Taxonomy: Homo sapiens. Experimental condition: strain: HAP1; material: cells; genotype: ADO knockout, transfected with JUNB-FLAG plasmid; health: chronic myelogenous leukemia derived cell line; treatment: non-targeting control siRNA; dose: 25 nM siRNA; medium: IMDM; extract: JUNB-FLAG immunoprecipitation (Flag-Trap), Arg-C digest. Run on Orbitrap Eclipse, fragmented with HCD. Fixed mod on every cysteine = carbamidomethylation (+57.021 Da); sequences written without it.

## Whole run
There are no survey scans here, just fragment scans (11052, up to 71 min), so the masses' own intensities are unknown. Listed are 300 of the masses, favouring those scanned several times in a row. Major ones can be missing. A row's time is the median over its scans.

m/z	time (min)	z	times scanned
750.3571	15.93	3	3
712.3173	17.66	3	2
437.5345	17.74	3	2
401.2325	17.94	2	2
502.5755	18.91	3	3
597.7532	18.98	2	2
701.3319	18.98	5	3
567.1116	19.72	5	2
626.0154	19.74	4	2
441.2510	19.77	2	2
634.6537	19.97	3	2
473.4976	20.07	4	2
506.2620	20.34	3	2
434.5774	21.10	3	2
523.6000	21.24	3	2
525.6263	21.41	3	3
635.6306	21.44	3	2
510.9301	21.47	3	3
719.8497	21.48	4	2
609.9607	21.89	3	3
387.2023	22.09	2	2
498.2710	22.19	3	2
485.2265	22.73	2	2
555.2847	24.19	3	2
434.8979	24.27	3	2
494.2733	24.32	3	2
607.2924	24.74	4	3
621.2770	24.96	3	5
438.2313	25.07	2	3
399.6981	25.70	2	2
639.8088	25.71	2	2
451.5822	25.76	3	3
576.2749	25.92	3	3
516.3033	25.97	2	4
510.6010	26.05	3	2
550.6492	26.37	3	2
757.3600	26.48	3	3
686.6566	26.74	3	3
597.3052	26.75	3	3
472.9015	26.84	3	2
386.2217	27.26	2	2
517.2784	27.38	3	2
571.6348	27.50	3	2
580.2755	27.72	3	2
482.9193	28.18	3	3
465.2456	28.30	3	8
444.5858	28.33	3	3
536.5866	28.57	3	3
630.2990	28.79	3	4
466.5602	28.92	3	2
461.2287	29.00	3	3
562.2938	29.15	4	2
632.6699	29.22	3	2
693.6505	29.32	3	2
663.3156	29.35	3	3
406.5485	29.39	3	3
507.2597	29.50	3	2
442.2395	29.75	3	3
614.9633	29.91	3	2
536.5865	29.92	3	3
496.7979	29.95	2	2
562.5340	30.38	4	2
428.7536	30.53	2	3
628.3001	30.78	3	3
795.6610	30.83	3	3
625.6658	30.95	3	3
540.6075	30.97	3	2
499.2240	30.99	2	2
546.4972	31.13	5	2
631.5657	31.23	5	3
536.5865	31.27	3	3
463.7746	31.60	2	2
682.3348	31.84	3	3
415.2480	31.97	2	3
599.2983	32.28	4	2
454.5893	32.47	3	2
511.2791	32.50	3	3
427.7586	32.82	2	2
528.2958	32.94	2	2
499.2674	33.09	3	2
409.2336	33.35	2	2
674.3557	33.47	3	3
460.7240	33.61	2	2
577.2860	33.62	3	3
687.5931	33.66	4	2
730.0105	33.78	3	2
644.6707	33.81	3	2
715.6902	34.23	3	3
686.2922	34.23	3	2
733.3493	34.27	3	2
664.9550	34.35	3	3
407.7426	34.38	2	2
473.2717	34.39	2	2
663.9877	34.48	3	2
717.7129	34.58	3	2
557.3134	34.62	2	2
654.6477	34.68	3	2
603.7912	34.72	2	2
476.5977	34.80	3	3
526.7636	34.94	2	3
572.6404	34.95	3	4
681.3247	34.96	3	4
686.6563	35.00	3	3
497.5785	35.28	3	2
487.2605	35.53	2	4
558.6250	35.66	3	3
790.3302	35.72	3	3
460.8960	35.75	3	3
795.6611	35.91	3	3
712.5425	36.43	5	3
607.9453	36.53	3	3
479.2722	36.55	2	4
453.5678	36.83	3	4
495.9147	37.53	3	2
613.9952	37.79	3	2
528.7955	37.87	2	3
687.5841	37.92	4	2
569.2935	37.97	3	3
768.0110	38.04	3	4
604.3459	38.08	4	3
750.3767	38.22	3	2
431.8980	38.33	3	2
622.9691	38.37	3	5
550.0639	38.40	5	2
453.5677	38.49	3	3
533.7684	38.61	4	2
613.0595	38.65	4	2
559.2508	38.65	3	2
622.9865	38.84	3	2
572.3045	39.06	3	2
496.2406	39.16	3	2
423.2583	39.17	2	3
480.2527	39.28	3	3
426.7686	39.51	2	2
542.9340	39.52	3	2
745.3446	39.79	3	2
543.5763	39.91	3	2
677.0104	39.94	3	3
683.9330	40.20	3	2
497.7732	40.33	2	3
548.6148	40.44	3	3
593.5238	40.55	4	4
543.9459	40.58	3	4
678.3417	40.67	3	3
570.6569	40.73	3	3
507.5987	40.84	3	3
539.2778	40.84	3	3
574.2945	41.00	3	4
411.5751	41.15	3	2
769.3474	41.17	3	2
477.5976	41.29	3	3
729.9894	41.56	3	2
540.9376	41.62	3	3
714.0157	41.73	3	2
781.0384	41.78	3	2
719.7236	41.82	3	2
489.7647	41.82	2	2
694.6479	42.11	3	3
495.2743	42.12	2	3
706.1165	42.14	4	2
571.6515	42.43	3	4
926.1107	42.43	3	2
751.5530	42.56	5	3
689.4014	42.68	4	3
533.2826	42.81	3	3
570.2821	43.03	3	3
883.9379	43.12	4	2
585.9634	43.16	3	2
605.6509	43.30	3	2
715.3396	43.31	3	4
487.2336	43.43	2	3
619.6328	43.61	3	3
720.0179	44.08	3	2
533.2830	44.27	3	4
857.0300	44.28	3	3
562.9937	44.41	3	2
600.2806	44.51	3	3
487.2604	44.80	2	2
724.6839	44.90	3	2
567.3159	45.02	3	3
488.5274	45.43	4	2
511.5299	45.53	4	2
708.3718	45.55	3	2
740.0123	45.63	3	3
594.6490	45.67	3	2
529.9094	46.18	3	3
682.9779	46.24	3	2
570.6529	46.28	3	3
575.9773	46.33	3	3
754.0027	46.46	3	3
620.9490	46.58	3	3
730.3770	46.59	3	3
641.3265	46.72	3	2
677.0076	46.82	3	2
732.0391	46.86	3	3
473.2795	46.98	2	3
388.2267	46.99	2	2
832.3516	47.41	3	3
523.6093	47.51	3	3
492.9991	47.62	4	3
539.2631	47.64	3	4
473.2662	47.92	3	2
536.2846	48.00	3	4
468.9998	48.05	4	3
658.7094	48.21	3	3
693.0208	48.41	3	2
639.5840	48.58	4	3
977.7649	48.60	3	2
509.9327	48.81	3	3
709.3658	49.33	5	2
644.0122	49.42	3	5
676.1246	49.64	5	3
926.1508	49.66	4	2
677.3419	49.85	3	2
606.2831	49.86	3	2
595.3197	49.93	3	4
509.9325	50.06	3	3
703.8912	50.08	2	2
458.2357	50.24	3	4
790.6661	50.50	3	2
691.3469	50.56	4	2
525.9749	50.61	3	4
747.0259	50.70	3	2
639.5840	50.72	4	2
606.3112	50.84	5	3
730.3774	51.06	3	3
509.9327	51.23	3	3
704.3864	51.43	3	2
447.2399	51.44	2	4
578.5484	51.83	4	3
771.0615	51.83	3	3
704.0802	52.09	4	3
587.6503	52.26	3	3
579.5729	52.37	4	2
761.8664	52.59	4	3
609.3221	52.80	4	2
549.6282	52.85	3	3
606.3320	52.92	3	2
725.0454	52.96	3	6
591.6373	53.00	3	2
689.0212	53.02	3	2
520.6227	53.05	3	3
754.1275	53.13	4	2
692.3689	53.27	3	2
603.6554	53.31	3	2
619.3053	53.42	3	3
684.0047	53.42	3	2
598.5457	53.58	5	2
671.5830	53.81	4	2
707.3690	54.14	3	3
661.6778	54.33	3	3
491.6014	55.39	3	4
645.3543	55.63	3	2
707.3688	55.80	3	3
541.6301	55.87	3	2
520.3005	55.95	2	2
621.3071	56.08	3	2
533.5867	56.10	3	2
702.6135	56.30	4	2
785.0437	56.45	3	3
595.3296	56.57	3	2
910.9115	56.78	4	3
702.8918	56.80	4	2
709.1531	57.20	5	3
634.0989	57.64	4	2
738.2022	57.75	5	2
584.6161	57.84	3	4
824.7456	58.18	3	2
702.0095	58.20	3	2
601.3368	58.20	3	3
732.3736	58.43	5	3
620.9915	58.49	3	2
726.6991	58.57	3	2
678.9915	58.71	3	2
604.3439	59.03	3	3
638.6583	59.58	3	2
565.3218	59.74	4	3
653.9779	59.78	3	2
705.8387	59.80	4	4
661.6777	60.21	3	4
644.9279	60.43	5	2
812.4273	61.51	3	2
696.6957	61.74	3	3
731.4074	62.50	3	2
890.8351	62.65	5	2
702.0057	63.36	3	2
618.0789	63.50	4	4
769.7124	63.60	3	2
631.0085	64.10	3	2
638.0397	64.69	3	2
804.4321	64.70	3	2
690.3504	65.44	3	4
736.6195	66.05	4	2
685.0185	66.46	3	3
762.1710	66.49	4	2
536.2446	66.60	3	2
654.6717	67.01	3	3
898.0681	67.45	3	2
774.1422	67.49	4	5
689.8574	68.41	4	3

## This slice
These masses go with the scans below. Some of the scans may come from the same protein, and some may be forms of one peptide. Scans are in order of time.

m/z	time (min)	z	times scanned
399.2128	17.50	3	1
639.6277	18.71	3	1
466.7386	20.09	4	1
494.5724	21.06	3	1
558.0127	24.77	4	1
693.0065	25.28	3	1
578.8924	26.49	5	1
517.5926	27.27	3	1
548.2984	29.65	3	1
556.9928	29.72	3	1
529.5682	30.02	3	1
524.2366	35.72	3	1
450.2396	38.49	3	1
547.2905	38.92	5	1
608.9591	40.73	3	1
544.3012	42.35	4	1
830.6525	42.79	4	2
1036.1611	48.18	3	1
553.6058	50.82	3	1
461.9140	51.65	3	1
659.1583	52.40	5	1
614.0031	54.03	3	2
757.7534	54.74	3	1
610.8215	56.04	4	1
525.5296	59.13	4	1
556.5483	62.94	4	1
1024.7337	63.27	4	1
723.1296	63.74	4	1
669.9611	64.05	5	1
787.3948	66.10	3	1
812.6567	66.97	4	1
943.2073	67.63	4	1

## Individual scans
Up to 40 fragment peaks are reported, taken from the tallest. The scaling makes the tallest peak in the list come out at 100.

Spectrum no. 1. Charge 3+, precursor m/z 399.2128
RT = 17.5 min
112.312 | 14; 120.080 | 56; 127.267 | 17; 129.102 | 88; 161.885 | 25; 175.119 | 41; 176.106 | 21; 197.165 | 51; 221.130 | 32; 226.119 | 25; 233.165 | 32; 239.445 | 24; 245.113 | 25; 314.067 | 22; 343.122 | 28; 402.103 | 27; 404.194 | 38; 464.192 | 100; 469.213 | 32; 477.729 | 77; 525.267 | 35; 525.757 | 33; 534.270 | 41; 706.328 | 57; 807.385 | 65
Potential peptides:
#1 KIFTNKCER [firm, 99%]
From: AN1-type zinc finger protein 2B (ZFAND2B, Q8WV99)
Fragment assignments: y1 175.12, y3 464.19, y5 706.33, y6 807.39, y6++ 404.19, y7++ 477.73, y8++ 534.27, y7-NH3++ 469.21, y8-H2O++ 525.27, y8-NH3++ 525.76, immonium F 120.08

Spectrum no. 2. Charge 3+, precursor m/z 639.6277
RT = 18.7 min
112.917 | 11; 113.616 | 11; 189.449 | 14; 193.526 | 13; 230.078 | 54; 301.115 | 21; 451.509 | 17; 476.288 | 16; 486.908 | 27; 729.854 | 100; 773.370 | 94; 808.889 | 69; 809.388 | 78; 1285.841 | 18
Potential peptides:
#1 DGGAASPATEGRGGSEVEGGR [tentative, 60%]
From: CLIP-associating protein 1 (CLASP1, Q7Z460), if the peptide is right
Fragment assignments: y15++ 729.85, y16++ 773.37, y17++ 808.89, b3 230.08, b4 301.12, y17++ 13C 809.39

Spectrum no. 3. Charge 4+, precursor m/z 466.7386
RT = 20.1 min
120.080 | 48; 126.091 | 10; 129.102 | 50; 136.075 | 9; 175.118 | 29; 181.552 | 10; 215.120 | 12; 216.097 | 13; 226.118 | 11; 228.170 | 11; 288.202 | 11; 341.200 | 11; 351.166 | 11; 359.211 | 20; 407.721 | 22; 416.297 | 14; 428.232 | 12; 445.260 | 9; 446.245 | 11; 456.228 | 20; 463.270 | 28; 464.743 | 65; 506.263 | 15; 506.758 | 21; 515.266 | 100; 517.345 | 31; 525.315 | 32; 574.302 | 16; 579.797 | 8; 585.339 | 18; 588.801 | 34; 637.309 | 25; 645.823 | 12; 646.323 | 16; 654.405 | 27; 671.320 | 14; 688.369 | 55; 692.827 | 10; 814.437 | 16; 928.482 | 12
Potential peptides:
#1 KVMSQNFTNCHTKIR [firm, 99%]
From: Ras GTPase-activating protein-binding protein 1 (G3BP1, Q13283)
Fragment assignments: y1 175.12, y2 288.20, y3 416.30, y4 517.35, y5 654.41, y6 814.44, y6++ 407.72, y7 928.48, y7++ 464.74, y8++ 515.27, y9++ 588.80, y10++ 645.82, b2 228.17, b3 359.21, b4 446.25, b5 574.30, y7-NH3++ 456.23, y8-H2O++ 506.26, y8-NH3++ 506.76, y9-H2O++ 579.80, y10-NH3++ 637.31, b3-H2O 341.20, b4-H2O 428.23, b6-NH3 671.32, internal SQ 216.10, immonium F 120.08, y10++ 13C 646.32

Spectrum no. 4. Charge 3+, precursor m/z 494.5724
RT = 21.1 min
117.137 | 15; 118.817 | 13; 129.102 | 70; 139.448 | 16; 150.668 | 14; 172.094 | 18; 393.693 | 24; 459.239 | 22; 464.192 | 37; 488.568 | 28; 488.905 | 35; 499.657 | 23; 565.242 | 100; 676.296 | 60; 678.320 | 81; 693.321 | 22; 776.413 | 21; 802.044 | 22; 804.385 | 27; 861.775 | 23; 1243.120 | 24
Potential peptides:
#1 QREMMKLTCER [good, 90%]
From: AN1-type zinc finger protein 2B (ZFAND2B, Q8WV99)
Fragment assignments: y3 464.19, y4 565.24, y5 678.32, b5 676.30, b6 804.39, b7++ 459.24, b6-H2O++ 393.69, parent-H2O+++ 488.57, parent-NH3+++ 488.91

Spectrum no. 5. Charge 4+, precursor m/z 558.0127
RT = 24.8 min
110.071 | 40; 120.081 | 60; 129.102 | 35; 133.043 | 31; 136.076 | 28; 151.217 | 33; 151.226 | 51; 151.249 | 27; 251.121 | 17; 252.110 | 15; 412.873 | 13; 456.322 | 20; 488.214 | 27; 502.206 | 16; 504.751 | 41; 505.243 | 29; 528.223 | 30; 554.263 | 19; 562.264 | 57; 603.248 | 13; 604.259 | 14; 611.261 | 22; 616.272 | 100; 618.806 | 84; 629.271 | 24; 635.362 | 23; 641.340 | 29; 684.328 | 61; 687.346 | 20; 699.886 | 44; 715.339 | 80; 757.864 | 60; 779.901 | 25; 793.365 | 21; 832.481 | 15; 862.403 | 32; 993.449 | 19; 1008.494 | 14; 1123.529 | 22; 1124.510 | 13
Potential peptides:
#1 RSEDQVFMIDSKCESGKGR [good, 90%]
From: Semaphorin-3C (SEMA3C, Q99985)
Fragment assignments: y7 793.37, y9 1008.49, y9++ 504.75, y10 1123.53, y10++ 562.26, y11++ 618.81, y11+++ 412.87, y12++ 684.33, y13++ 757.86, b4 488.21, b5 616.27, b6 715.34, b7 862.40, b8 993.45, a6 687.35, immonium F 120.08, immonium C(cam) 133.04

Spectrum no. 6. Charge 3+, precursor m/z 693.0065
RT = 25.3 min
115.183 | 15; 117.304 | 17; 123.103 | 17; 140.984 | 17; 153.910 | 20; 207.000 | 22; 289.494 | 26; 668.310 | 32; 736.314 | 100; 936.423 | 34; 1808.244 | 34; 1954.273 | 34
Potential peptides:
#1 KLRPISDDSESIEESDTR [tentative, 60%]
From: Centromere protein U (CENPU, Q71F23), if the peptide is right
Fragment assignments: y6 736.31, y8 936.42

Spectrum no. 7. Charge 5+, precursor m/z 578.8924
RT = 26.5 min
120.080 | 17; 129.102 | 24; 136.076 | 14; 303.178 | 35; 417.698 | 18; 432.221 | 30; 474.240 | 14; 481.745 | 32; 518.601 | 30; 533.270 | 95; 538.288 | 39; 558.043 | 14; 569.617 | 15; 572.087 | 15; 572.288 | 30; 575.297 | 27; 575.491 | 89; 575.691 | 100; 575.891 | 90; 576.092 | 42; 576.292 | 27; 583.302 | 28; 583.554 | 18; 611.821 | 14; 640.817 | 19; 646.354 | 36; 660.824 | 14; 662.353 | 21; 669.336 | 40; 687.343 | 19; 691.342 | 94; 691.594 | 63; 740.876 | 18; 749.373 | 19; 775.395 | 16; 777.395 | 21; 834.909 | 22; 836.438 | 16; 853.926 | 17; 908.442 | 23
Potential peptides:
#1 KPRHQEGEIFDTEKEKYEITEQR [good, 90%]
From: Large ribosomal subunit protein eL6 (RPL6, Q02878)
Fragment assignments: y2 303.18, y3 432.22, y4 533.27, y5 646.35, y6 775.40, y10++ 662.35, y12++ 777.40, y12+++ 518.60, y13++ 834.91, y14++ 908.44, b8++ 481.75, b9++ 538.29, b10++ 611.82, b11++ 669.34, b11-NH3++ 660.82, parent-H2O^5 575.30, parent-NH3^5 575.49, immonium F 120.08, immonium Y 136.08, parent-NH3^5 13C 575.69, parent-NH3^5 13C2 575.89, parent-NH3^5 13C3 576.09

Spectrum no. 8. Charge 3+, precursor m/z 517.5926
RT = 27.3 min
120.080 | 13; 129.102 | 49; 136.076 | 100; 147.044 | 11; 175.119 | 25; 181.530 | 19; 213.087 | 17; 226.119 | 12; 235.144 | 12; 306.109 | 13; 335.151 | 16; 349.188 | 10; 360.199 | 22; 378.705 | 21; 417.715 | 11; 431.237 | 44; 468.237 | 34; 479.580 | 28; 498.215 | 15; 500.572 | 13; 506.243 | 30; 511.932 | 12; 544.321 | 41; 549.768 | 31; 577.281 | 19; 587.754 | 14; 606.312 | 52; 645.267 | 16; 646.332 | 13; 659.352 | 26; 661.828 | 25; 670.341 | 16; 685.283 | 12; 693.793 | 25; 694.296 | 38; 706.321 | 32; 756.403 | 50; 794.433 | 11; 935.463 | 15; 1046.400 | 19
Potential peptides:
#1 NPQLYTKECLER [firm, 99%]
From: Mediator of RNA polymerase II transcription subunit 10 (MED10, Q9BTT4)
Fragment assignments: y1 175.12, y4 577.28, y5 706.32, y6++ 417.72, y7 935.46, y7++ 468.24, y8++ 549.77, y9++ 606.31, y10++ 670.34, y11+++ 479.58, y10-NH3++ 661.83, immonium Y 136.08

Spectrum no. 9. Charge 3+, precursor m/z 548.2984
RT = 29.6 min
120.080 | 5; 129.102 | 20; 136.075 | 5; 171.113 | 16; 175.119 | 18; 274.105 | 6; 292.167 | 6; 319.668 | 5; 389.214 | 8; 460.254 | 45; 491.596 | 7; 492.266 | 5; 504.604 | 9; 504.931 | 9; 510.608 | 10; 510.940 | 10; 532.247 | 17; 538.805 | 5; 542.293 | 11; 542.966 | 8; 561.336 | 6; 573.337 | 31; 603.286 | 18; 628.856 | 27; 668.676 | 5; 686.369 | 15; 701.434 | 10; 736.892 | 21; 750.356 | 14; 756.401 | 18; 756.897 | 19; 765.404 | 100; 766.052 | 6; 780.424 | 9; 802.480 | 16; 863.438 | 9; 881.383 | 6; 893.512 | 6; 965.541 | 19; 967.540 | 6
Potential peptides:
#1 IGTDYKYTKIAVDR [firm, 99%]
From: Semaphorin-3C (SEMA3C, Q99985)
Fragment assignments: y1 175.12, y3 389.21, y4 460.25, y5 573.34, y6 701.43, y7 802.48, y8 965.54, y10++ 628.86, y11++ 686.37, y12++ 736.89, y12+++ 491.60, y13++ 765.40, y13+++ 510.61, b2 171.11, y9-NH3++ 538.81, y13-H2O++ 756.40, y13-NH3++ 756.90, b5-H2O 532.25, parent-H2O+++ 542.29, internal GTD 274.11, internal YK 292.17, immonium Y 136.08, y13+++ 13C 510.94

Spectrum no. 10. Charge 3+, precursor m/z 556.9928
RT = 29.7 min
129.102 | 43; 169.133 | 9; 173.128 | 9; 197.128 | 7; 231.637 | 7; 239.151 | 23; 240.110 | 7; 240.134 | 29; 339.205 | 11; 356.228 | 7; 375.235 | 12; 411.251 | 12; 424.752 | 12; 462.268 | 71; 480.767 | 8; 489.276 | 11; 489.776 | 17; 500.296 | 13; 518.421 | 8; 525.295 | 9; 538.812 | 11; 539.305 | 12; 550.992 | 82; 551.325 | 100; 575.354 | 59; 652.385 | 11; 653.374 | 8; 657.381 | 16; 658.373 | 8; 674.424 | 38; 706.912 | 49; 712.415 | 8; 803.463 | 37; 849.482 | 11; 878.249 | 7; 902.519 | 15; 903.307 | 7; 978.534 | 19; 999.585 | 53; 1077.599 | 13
Potential peptides:
#1 QKVGEKPVEVISLSR [firm, 99%]
From: Immunoglobulin superfamily member 3 (IGSF3, O75054)
Fragment assignments: y3 375.24, y4 462.27, y4++ 231.64, y5 575.35, y6 674.42, y7 803.46, y8 902.52, y9 999.59, y9++ 500.30, y12++ 657.38, y13++ 706.91, b3 356.23, b2-H2O 239.15, b2-NH3 240.13, b3-NH3 339.21, b6-H2O 652.39, b6-NH3 653.37, b8-NH3 849.48, b8-H2O++ 424.75, b9-NH3 978.53, b9-H2O++ 489.28, b9-NH3++ 489.78, b10-NH3 1077.60, b10-H2O++ 538.81, b10-NH3++ 539.31, parent-H2O+++ 550.99, parent-NH3+++ 551.33, internal PV-CO 169.13, internal PV 197.13

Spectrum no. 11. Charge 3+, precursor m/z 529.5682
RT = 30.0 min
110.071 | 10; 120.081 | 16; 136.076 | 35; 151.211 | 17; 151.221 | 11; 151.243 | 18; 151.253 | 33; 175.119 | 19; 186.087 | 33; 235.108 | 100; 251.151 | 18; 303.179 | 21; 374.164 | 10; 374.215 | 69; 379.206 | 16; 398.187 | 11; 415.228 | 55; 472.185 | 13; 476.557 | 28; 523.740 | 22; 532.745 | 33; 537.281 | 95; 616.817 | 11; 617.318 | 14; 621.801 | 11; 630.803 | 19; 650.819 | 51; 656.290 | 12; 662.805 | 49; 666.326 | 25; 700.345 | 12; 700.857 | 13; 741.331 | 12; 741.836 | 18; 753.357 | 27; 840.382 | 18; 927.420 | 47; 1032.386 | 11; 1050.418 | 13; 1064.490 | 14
Potential peptides:
#1 DFM[Oxidation]LHSSSEYAQR [firm, 99%]
From: Immunoglobulin superfamily member 3 (IGSF3, O75054)
Fragment assignments: y1 175.12, y2 303.18, y3 374.22, y4 537.28, y5 666.33, y6 753.36, y7 840.38, y8 927.42, y9 1064.49, y9++ 532.75, y11++ 662.81, b6++ 374.16, b9 1050.42, y9-H2O++ 523.74, y11-CH4SO++ 630.80, a2 235.11, internal LH 251.15, internal M[Oxidation]LH 398.19, immonium H 110.07, immonium F 120.08, immonium Y 136.08

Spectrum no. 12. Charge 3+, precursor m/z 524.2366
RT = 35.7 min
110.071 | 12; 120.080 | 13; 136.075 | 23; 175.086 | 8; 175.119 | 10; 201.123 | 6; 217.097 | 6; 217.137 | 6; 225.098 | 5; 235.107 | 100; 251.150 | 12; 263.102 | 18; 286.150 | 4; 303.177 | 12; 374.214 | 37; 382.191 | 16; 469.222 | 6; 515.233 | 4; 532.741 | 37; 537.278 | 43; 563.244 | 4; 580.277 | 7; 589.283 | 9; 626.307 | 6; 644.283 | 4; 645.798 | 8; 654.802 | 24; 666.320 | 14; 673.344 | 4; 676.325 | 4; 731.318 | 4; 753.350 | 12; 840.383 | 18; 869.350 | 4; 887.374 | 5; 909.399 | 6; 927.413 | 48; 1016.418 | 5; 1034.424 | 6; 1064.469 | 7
Compared with scan 11, this peptide measures about 15.99 Da lighter. Recurring here: that scan's y3, y4, y5, y6, y7, y8, y9 and y9++. Moved by the same mass, divided by the ion's charge: scan 11's b9 to 1034.42, y11++ to 654.80.
Potential peptides:
#1 DFMLHSSSEYAQR [firm, 99%]
From: Immunoglobulin superfamily member 3 (IGSF3, O75054)
Fragment assignments: y1 175.12, y2 303.18, y3 374.21, y4 537.28, y5 666.32, y6 753.35, y7 840.38, y8 927.41, y9 1064.47, y9++ 532.74, y10++ 589.28, y11++ 654.80, b2 263.10, b5 644.28, b6 731.32, b9 1034.42, y2-NH3 286.15, y8-H2O 909.40, y10-H2O++ 580.28, y11-H2O++ 645.80, b8-H2O 887.37, b9-H2O 1016.42, a2 235.11, internal HS 225.10, internal LH 251.15, internal MLH 382.19, internal MLHS 469.22, immonium H 110.07, immonium F 120.08, immonium Y 136.08

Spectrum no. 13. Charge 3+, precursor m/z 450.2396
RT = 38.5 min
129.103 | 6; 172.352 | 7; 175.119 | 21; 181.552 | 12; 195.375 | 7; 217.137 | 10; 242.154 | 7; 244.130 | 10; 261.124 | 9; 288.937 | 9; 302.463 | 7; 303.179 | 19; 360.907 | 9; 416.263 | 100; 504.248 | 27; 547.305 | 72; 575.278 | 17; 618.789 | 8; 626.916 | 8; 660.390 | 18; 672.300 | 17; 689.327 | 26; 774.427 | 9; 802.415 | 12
Potential peptides:
#1 KDPYANLMLQR [firm, 99%]
From: Protein PAT1 homolog 1 (PATL1, Q86TB9)
Fragment assignments: y1 175.12, y2 303.18, y3 416.26, y4 547.31, y5 660.39, y6 774.43, b2 244.13, b4 504.25, b5 575.28, b6 689.33, b7 802.42, b6-NH3 672.30, internal PY 261.12

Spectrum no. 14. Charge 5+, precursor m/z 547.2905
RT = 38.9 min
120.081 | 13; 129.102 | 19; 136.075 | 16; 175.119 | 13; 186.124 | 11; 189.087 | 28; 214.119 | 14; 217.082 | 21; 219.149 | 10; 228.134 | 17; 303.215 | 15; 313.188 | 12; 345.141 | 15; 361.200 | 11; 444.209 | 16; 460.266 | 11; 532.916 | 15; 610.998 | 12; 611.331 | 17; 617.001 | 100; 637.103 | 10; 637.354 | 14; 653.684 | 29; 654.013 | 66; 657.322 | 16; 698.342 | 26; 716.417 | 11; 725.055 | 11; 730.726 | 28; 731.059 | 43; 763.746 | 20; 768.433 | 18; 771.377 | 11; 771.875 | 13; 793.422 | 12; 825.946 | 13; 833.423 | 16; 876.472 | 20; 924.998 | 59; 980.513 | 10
Potential peptides:
#1 SEGAVVNVQPTDKEFTVRLETEKR [good, 90%]
From: Immunoglobulin superfamily member 3 (IGSF3, O75054)
Fragment assignments: y1 175.12, y2 303.22, y12++ 768.43, y13++ 825.95, y14++ 876.47, y15++ 925.00, y15+++ 617.00, y18+++ 730.73, y19+++ 763.75, b2 217.08, b4 345.14, b5 444.21, b7 657.32, y16-NH3++ 980.51, a2 189.09, internal VN-CO 186.12, internal VN 214.12, internal VQ 228.13, internal VVN 313.19, immonium F 120.08, y18+++ 13C 731.06

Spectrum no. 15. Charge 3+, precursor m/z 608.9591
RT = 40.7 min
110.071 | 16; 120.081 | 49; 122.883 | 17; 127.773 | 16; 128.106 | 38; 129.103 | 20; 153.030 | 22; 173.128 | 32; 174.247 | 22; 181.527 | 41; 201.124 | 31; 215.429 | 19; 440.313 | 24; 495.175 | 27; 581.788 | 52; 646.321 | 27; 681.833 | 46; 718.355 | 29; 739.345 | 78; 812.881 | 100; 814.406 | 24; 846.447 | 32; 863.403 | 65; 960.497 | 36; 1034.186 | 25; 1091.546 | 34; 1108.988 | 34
Potential peptides:
#1 VTFDAEAMNKESPMVR [firm, 99%]
From: Telomerase-binding protein EST1A (SMG6, Q86US8)
Fragment assignments: y6 718.36, y7 846.45, y8 960.50, y9 1091.55, y10++ 581.79, y11++ 646.32, y12++ 681.83, y13++ 739.35, y14++ 812.88, y15++ 863.40, b2 201.12, a2 173.13, immonium F 120.08

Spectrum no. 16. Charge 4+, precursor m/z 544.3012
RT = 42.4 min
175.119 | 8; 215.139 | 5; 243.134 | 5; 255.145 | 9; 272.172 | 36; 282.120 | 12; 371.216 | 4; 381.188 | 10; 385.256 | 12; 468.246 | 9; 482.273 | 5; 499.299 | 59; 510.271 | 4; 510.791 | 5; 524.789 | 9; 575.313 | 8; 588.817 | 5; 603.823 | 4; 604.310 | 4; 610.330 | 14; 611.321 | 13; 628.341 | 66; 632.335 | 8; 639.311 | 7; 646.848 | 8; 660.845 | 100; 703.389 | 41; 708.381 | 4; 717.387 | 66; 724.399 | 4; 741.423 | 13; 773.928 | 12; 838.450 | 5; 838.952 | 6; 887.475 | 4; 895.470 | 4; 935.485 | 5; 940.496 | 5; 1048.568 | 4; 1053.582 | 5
Potential peptides:
#1 SGHVKAFAHITGGGLLENIPR [firm, 99%]
From: Trifunctional purine biosynthetic protein adenosine-3 (GART, P22102)
Fragment assignments: y1 175.12, y2 272.17, y3 385.26, y4 499.30, y5 628.34, y6 741.42, y6++ 371.22, y14++ 724.40, b3 282.12, b4 381.19, b5++ 255.15, b7+++ 243.13, b9 935.49, b9++ 468.25, b10 1048.57, b10++ 524.79, b11++ 575.31, b12++ 603.82, b13++ 632.34, b14++ 660.85, b15++ 717.39, b16++ 773.93, b17++ 838.45, b18++ 895.47, y4-NH3 482.27, y5-H2O 610.33, y5-NH3 611.32, b15-H2O++ 708.38, internal IT 215.14, b17++ 13C 838.95

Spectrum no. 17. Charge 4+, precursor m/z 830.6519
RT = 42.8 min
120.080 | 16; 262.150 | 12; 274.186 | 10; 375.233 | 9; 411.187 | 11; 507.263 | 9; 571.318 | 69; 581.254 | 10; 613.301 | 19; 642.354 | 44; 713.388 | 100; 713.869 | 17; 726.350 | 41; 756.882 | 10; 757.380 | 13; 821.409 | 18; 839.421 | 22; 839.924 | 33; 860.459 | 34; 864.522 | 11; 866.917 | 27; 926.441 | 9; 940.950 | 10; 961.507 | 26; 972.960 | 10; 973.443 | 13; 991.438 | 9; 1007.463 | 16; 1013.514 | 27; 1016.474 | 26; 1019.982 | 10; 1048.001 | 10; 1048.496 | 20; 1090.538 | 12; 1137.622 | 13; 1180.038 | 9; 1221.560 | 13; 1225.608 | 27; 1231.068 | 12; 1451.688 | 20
Potential peptides:
#1 GRPMTKNLDPDPEPPSPDSPTETFAAPAEVR [good, 90%]
From: Spindlin interactor and repressor of chromatin-binding protein (SPINDOC, Q9BUA3)
Fragment assignments: y2 274.19, y5 571.32, y6 642.35, y7 713.39, y8 860.46, y9 961.51, y10 1090.54, y20++ 1048.00, y26+++ 926.44, b9 1013.51, b9++ 507.26, b11 1225.61, b11++ 613.30, b13 1451.69, b13++ 726.35, b16++ 866.92, b18++ 972.96, b19++ 1016.47, b22++ 1180.04, b19-H2O++ 1007.46, b23-H2O++ 1221.56, internal EPPS 411.19, internal PPSPDS 581.25, immonium F 120.08, y20++ 13C 1048.50

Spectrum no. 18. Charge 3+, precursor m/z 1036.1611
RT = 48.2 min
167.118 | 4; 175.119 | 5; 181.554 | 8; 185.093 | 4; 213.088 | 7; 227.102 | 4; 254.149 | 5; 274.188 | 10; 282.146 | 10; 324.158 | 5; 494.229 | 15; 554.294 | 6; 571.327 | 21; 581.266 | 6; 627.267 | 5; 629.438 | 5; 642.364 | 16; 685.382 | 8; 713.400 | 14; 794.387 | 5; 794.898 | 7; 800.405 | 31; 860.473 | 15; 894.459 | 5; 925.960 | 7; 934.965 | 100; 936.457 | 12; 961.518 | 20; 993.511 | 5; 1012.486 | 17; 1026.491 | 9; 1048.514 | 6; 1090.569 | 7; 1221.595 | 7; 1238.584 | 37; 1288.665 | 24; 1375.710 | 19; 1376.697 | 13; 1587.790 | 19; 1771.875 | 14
Against scan 17, this peptide measures about 213.12 Da lighter. Recurring here: scan 17's y2, y5, y6, y7, y8 and y9. Moved by the same mass: scan 17's b9 to 800.41 (b7 here), b11 to 1012.49 (b9 here), b13 to 1238.58 (b11 here).
Potential peptides:
#1 PMTKNLDPDPEPPSPDSPTETFAAPAEVR [firm, 99%]
From: Spindlin interactor and repressor of chromatin-binding protein (SPINDOC, Q9BUA3)
Fragment assignments: y1 175.12, y2 274.19, y5 571.33, y6 642.36, y7 713.40, y8 860.47, y9 961.52, y10 1090.57, y12 1288.67, y13 1375.71, y15 1587.79, y15++ 794.39, y17 1771.88, y18++ 934.97, b6 685.38, b7 800.41, b9 1012.49, b11 1238.58, y5-NH3 554.29, y18-H2O++ 925.96, internal PS 185.09, internal DP 213.09, internal PPS 282.15, internal PEP 324.16, internal PPSPD 494.23, internal PPSPDS 581.27, internal PDSPTE 627.27

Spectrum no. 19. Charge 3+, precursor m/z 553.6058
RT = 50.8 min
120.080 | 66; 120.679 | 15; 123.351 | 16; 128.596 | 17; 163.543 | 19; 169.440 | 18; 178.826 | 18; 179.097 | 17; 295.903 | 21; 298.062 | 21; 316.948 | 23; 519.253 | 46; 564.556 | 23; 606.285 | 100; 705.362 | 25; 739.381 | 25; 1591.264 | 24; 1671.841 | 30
Potential peptides:
#1 EYKSIADFVSGAESR [tentative, 60%]
From: Noelin-3 (OLFM3, Q96PB7), if the peptide is right
Fragment assignments: y5 519.25, y6 606.29, y7 705.36, immonium F 120.08

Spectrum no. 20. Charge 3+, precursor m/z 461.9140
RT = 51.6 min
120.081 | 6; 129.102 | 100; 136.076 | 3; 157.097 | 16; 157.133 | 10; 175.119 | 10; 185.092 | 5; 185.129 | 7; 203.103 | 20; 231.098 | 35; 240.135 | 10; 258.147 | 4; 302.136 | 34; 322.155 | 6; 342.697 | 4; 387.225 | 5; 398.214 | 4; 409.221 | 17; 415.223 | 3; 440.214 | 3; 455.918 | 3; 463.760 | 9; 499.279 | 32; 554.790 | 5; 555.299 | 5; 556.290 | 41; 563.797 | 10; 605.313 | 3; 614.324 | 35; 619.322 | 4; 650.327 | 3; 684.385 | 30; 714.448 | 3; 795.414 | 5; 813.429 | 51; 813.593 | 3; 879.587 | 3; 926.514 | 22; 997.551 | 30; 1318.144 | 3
Potential peptides:
#1 GVTEAIEKFSFR [firm, 99%]
From: CLIP-associating protein 1 (CLASP1, Q7Z460)
Fragment assignments: y1 175.12, y3 409.22, y4 556.29, y5 684.39, y5++ 342.70, y6 813.43, y7 926.51, y7++ 463.76, y8 997.55, y8++ 499.28, y9++ 563.80, y10++ 614.32, b2 157.10, b3 258.15, b11++ 605.31, y6-H2O 795.41, y6-H2O++ 398.21, y9-H2O++ 554.79, b3-H2O 240.14, b5-H2O 440.21, a2 129.10, internal AI-CO 157.13, internal AI 185.13, internal TE-CO 203.10, internal TE 231.10, internal TEA 302.14, internal TEAI 415.22, immonium F 120.08

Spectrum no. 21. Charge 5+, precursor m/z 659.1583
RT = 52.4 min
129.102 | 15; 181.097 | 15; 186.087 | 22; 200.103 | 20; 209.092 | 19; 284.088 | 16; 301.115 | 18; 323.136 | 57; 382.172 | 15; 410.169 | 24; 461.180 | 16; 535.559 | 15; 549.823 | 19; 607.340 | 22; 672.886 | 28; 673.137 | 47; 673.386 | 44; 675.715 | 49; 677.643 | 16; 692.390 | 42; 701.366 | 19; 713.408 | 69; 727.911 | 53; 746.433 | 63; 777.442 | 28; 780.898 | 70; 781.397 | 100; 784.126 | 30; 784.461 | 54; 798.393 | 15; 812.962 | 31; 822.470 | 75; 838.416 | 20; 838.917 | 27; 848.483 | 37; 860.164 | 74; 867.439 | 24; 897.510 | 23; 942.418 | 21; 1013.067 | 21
Potential peptides:
#1 EPNSSAQIDIVISNKAAVAGLDKAERAGIPTR [good, 90%]
From: Trifunctional purine biosynthetic protein adenosine-3 (GART, P22102)
Fragment assignments: y10++ 549.82, y11++ 607.34, y13++ 692.39, y14++ 727.91, y15++ 777.44, y16++ 812.96, y17++ 848.48, y20++ 1013.07, y20+++ 675.72, y21+++ 713.41, y22+++ 746.43, y23+++ 784.13, y24+++ 822.47, y25+++ 860.16, b9 942.42, b2-H2O 209.09, b3-H2O 323.14, b4-H2O 410.17, internal AQ 200.10, y23+++ 13C 784.46

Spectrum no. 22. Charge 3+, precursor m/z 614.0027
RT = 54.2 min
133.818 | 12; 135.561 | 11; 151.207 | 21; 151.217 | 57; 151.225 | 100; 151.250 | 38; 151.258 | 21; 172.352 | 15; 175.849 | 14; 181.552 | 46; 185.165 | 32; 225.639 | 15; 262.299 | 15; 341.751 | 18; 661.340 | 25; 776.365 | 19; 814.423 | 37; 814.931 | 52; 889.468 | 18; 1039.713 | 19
Potential peptides:
#1 VLPEKLGVDLDAQTWR [good, 90%]
From: Trifunctional purine biosynthetic protein adenosine-3 (GART, P22102)
Fragment assignments: y5 661.34, y6 776.37, y7 889.47, y14++ 814.42, a2 185.17, y14++ 13C 814.93

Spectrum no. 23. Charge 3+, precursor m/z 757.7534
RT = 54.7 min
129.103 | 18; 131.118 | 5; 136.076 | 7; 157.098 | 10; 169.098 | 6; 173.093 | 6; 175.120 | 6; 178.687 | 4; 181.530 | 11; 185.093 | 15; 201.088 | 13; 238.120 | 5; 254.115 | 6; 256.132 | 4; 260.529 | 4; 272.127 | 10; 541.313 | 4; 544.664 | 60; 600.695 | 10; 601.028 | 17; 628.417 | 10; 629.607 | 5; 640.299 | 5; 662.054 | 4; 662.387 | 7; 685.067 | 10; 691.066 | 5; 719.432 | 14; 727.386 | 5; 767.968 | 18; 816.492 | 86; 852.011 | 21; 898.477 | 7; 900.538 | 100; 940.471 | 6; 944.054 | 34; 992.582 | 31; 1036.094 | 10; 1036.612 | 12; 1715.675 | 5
Potential peptides:
#1 AESPSPAPPPGLRGTLDLQVIR [good, 90%]
From: Spindlin interactor and repressor of chromatin-binding protein (SPINDOC, Q9BUA3)
Fragment assignments: y1 175.12, y5 628.42, y13++ 719.43, y14++ 767.97, y15++ 816.49, y16++ 852.01, y17++ 900.54, y18++ 944.05, y19++ 992.58, y19+++ 662.05, y20++ 1036.09, y20+++ 691.07, b2 201.09, b7 640.30, a2 173.09, internal SP-CO 157.10, internal PA 169.10, internal SP 185.09, internal SPA-H2O 238.12, internal SPS-H2O 254.12, internal SPA 256.13, internal SPS 272.13, y19+++ 13C 662.39

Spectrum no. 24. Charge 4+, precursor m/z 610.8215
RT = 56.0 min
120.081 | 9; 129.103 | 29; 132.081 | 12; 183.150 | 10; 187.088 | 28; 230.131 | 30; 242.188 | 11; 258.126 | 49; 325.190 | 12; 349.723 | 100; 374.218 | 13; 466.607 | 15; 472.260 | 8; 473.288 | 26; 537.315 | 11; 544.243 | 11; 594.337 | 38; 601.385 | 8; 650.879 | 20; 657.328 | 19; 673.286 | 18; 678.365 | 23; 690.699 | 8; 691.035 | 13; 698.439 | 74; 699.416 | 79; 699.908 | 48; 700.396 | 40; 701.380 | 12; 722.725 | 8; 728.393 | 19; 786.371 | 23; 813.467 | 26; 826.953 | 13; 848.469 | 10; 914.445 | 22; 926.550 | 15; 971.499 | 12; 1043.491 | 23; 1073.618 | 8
Potential peptides:
#1 AWLKEGGGDEPLNFLDPKVAQR [firm, 99%]
From: RRP12-like protein (RRP12, Q5JTH9)
Fragment assignments: y3 374.22, y4 473.29, y5 601.39, y6 698.44, y6++ 349.72, y7 813.47, y8 926.55, y9 1073.62, y9++ 537.32, y10++ 594.34, y11++ 650.88, y12+++ 466.61, y18++ 971.50, y19+++ 690.70, y20+++ 728.39, b2 258.13, b9 914.45, b10 1043.49, a2 230.13, internal LK 242.19, internal PLN 325.19, internal PLNF 472.26, immonium F 120.08, y19+++ 13C 691.04

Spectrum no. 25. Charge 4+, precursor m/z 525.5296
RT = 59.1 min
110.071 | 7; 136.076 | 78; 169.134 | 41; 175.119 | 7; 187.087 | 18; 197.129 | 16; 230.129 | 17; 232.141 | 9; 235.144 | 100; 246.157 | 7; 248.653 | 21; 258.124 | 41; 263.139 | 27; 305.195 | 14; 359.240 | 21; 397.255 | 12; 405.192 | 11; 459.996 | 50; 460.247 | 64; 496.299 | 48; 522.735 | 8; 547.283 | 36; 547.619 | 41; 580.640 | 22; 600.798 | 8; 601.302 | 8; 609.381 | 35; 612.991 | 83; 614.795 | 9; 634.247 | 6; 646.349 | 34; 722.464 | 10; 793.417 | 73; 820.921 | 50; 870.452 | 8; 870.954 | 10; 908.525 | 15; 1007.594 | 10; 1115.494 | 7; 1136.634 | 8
Potential peptides:
#1 YVPVSCEKEVDALLHLAR [firm, 99%]
From: Kinesin-like protein KIFC1 (KIFC1, Q9BW19)
Fragment assignments: y1 175.12, y2 246.16, y3 359.24, y4 496.30, y4++ 248.65, y5 609.38, y5++ 305.20, y6 722.46, y7++ 397.26, y8 908.53, y9 1007.59, y10 1136.63, y14++ 820.92, y14+++ 547.62, y15++ 870.45, y15+++ 580.64, y16+++ 612.99, y16++++ 460.00, b2 263.14, a2 235.14, internal VP-CO 169.13, internal VP 197.13, immonium H 110.07, immonium Y 136.08, y16++++ 13C 460.25, y15++ 13C 870.95

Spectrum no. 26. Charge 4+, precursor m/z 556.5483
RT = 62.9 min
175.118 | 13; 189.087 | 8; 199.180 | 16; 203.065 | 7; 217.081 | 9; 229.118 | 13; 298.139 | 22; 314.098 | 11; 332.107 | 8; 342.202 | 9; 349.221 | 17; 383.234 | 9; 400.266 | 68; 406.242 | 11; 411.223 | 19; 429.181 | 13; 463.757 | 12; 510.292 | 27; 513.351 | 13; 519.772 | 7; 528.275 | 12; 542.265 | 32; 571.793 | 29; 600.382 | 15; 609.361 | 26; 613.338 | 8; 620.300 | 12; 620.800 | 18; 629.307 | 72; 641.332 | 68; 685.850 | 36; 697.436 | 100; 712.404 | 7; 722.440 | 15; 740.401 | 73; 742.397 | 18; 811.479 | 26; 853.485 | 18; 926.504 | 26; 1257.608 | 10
Potential peptides:
#1 MPAEIVVLLDSEDNPSLPKR [firm, 99%]
From: Spindlin interactor and repressor of chromatin-binding protein (SPINDOC, Q9BUA3)
Fragment assignments: y1 175.12, y3 400.27, y4 513.35, y5 600.38, y6 697.44, y6++ 349.22, y7 811.48, y7++ 406.24, y8 926.50, y8++ 463.76, y9++ 528.28, y10++ 571.79, y11 1257.61, y11++ 629.31, y12++ 685.85, y13++ 742.40, b4 429.18, b5 542.27, b6 641.33, b7 740.40, b8 853.49, y11-H2O++ 620.30, a6 613.34, a7 712.40, internal SE-CO 189.09, internal DS 203.07, internal SE 217.08, internal LD 229.12, internal PAE 298.14, internal DSE-H2O 314.10, internal DSE 332.11, internal EIV 342.20, internal PAEI 411.22, internal PAEIV 510.29, internal PAEIVV 609.36, y11-H2O++ 13C 620.80

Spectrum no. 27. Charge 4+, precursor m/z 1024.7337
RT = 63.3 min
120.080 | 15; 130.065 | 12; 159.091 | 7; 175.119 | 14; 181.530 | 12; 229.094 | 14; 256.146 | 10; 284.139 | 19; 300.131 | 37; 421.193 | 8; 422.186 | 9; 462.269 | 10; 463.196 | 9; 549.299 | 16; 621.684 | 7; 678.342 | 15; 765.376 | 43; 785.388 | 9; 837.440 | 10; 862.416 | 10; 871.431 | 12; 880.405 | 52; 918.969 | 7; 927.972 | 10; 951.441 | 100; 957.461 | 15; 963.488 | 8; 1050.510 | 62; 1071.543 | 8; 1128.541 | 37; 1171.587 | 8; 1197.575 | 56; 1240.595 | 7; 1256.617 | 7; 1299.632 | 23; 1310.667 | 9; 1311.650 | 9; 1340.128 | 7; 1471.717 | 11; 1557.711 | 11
Potential peptides:
#1 NNAYPHKAGFAQPSGLSLASEDPWSCLFVADSESSTVR [good, 90%]
From: NHL repeat-containing protein 2 (NHLRC2, Q8NBF2)
Fragment assignments: y1 175.12, y4 462.27, y5 549.30, y6 678.34, y7 765.38, y8 880.41, y9 951.44, y10 1050.51, y11 1197.58, y12 1310.67, y14 1557.71, b2 229.09, b3 300.13, b4 463.20, b12 1299.63, b22++ 1128.54, b17-NH3++ 862.42, internal PW-CO 256.15, internal PW 284.14, internal CLF 421.19, immonium F 120.08, immonium W 159.09

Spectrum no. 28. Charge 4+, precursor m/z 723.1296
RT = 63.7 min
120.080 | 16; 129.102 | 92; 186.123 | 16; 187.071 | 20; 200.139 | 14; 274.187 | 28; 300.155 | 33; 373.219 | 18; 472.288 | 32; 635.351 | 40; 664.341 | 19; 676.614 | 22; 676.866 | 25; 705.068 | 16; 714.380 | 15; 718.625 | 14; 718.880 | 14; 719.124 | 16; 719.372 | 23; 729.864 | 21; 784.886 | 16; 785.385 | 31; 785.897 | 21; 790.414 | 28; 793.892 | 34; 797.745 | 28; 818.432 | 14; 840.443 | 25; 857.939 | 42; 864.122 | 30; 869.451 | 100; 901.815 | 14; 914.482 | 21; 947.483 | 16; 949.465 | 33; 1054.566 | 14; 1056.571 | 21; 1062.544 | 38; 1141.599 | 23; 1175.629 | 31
Potential peptides:
#1 GEIAKSYAELIKQMWSGKFSYVTPR [firm, 99%]
From: Ubiquitin carboxyl-terminal hydrolase 15 (USP15, Q9Y4E8)
Fragment assignments: y3 373.22, y4 472.29, y5 635.35, y7 869.45, y9 1054.57, y10 1141.60, y11++ 664.34, y12++ 729.86, y13++ 793.89, y14++ 857.94, y15++ 914.48, y18+++ 714.38, y20+++ 797.75, y21+++ 840.44, y22+++ 864.12, y23+++ 901.82, y23++++ 676.61, b2 187.07, b3 300.16, b9 949.47, b10 1062.54, b11 1175.63, y13-H2O++ 784.89, y13-NH3++ 785.39, parent-H2O++++ 718.63, internal GK 186.12, internal AK 200.14, immonium F 120.08, y23++++ 13C 676.87, parent-H2O++++ 13C 718.88

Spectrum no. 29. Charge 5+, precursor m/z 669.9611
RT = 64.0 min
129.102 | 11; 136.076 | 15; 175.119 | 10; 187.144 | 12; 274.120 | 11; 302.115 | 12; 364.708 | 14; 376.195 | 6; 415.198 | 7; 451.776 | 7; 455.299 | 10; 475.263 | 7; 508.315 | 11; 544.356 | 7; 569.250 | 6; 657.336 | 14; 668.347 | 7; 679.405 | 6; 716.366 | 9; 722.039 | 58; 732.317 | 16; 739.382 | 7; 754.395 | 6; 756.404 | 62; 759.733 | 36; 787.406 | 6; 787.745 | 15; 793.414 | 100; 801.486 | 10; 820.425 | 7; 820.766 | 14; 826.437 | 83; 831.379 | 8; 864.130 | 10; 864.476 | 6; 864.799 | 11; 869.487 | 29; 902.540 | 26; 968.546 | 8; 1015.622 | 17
Potential peptides: no confident match

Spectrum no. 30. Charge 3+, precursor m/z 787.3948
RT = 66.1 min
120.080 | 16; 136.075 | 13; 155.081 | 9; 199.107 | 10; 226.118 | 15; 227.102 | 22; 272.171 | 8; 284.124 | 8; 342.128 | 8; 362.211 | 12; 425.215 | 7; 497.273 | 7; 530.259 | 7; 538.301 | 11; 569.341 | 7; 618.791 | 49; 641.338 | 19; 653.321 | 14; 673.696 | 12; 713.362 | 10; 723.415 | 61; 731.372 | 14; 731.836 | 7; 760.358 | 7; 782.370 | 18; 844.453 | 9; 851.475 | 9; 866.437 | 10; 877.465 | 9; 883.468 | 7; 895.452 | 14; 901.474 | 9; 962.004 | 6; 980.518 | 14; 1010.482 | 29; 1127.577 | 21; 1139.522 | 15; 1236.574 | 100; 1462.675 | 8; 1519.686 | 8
Potential peptides:
#1 VAPEMFFSPQVFEQPGPSIPR [good, 90%]
From: Actin-like protein 8 (ACTL8, Q9H568)
Fragment assignments: y2 272.17, y5 569.34, y7 723.42, y7++ 362.21, y8 851.48, y9 980.52, y10 1127.58, immonium F 120.08

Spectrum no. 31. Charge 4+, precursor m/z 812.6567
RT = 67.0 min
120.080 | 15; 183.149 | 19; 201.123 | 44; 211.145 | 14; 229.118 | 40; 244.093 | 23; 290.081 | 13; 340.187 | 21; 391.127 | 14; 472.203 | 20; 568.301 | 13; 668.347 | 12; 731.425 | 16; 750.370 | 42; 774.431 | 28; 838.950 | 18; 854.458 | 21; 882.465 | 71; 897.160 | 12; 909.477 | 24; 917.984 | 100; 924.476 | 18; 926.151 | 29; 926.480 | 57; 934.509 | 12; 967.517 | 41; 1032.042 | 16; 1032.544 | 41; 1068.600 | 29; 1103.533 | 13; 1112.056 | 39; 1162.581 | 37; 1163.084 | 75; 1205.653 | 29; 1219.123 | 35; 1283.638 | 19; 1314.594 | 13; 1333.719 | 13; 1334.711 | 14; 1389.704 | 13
Potential peptides:
#1 VEQDPLELTCEVASETIQHSHLSVAWLR [firm, 99%]
From: Immunoglobulin superfamily member 3 (IGSF3, O75054)
Fragment assignments: y6 731.43, y9 1068.60, y10 1205.65, y11 1333.72, y13++ 774.43, y14++ 838.95, y15++ 882.47, y16++ 917.98, y17++ 967.52, y18++ 1032.04, y19++ 1112.06, y20++ 1162.58, y21++ 1219.12, y22++ 1283.64, y24+++ 926.15, b2 229.12, b4 472.20, b8 924.48, b11 1314.59, y16-NH3++ 909.48, y19-NH3++ 1103.53, a2 201.12, internal PL-CO 183.15, internal PL 211.15, internal QD 244.09, internal CE 290.08, internal PLE 340.19, internal TCE 391.13, y24+++ 13C 926.48, y20++ 13C 1163.08, y11 13C 1334.71

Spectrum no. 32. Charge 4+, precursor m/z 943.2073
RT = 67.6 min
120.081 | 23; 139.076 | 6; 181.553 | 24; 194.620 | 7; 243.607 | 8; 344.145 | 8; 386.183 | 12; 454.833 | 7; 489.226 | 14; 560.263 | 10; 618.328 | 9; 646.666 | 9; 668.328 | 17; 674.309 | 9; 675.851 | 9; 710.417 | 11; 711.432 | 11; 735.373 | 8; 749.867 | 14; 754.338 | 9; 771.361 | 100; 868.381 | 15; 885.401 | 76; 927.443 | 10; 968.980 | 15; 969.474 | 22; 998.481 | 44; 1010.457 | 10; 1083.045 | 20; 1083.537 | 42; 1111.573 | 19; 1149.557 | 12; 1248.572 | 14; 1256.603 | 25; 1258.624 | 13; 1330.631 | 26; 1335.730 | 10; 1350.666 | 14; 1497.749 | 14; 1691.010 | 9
Potential peptides:
#1 YMRDKLDTLVDFPINDLDMSEFLINPNAGPCR [good, 90%]
From: Ubiquitin carboxyl-terminal hydrolase 15 (USP15, Q9Y4E8)
Fragment assignments: y4 489.23, y5 560.26, y6 674.31, y7 771.36, y7++ 386.18, y8 885.40, y9 998.48, y10 1111.57, y11 1258.62, b10++ 618.33, b11 1350.67, b11++ 675.85, b12 1497.75, b16++ 968.98, b18++ 1083.05, b21++ 1256.60, y7-NH3 754.34, y8-NH3 868.38, internal DLD 344.15, internal PINDLD 668.33, immonium F 120.08, b16++ 13C 969.47, b18++ 13C 1083.54

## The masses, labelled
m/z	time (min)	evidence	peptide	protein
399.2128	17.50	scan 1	KIFTNKCER	ZFAND2B
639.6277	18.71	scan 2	DGGAASPATEGRGGSEVEGGR (uncertain)	CLASP1, if the peptide is right
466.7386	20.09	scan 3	KVMSQNFTNCHTKIR	G3BP1
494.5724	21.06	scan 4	QREMMKLTCER	ZFAND2B
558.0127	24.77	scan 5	RSEDQVFMIDSKCESGKGR	SEMA3C
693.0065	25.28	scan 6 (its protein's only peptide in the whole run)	KLRPISDDSESIEESDTR (uncertain)	CENPU, if the peptide is right (rests on one peptide)
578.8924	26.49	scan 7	KPRHQEGEIFDTEKEKYEITEQR	RPL6
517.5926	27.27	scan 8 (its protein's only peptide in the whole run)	NPQLYTKECLER	MED10 (rests on one peptide)
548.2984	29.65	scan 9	IGTDYKYTKIAVDR	SEMA3C
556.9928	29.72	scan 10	QKVGEKPVEVISLSR	IGSF3
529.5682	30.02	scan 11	DFM[Oxidation]LHSSSEYAQR	IGSF3
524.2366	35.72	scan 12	DFMLHSSSEYAQR	IGSF3
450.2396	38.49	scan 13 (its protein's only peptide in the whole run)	KDPYANLMLQR	PATL1 (rests on one peptide)
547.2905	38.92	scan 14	SEGAVVNVQPTDKEFTVRLETEKR	IGSF3
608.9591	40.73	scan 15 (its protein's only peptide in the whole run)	VTFDAEAMNKESPMVR	SMG6 (rests on one peptide)
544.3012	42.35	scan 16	SGHVKAFAHITGGGLLENIPR	GART
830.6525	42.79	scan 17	GRPMTKNLDPDPEPPSPDSPTETFAAPAEVR	SPINDOC
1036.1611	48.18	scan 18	PMTKNLDPDPEPPSPDSPTETFAAPAEVR	SPINDOC
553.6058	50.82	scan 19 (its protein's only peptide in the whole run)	EYKSIADFVSGAESR (uncertain)	OLFM3, if the peptide is right (rests on one peptide)
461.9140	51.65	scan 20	GVTEAIEKFSFR	CLASP1
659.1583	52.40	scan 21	EPNSSAQIDIVISNKAAVAGLDKAERAGIPTR	GART
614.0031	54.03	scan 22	VLPEKLGVDLDAQTWR	GART
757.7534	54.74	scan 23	AESPSPAPPPGLRGTLDLQVIR	SPINDOC
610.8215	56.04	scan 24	AWLKEGGGDEPLNFLDPKVAQR	RRP12
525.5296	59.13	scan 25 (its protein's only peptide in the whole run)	YVPVSCEKEVDALLHLAR	KIFC1 (rests on one peptide)
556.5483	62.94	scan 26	MPAEIVVLLDSEDNPSLPKR	SPINDOC
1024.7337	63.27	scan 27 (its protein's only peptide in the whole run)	NNAYPHKAGFAQPSGLSLASEDPWSCLFVADSESSTVR	NHLRC2 (rests on one peptide)
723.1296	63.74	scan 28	GEIAKSYAELIKQMWSGKFSYVTPR	USP15
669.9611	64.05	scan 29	no label	-
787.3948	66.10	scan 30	VAPEMFFSPQVFEQPGPSIPR	ACTL8
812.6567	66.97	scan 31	VEQDPLELTCEVASETIQHSHLSVAWLR	IGSF3
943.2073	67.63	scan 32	YMRDKLDTLVDFPINDLDMSEFLINPNAGPCR	USP15

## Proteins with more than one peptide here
- Scans 1 and 4: 2 peptides of AN1-type zinc finger protein 2B (ZFAND2B, Q8WV99). These scans cover residues 94-102 and 107-117 of its 257 residues.
- Scans 5 and 9: 2 peptides of Semaphorin-3C (SEMA3C, Q99985). These scans cover residues 147-165 and 423-436 of its 751 residues.
- Scans 10, 11, 12, 14 and 31: 4 peptides of Immunoglobulin superfamily member 3 (IGSF3, O75054). These scans cover residues 158-213 and 267-290 of its 1194 residues.
- Scans 16, 21 and 22: 3 peptides of Trifunctional purine biosynthetic protein adenosine-3 (GART, P22102). These scans cover residues 672-708 and 830-861 of its 1010 residues.
- Scans 17, 18, 23 and 26: 4 peptides of Spindlin interactor and repressor of chromatin-binding protein (SPINDOC, Q9BUA3). These scans cover residues 171-190, 233-263 and 306-327 of its 381 residues.
- Scans 28 and 32: 2 peptides of Ubiquitin carboxyl-terminal hydrolase 15 (USP15, Q9Y4E8). These scans cover residues 336-360 and 843-874 of its 981 residues.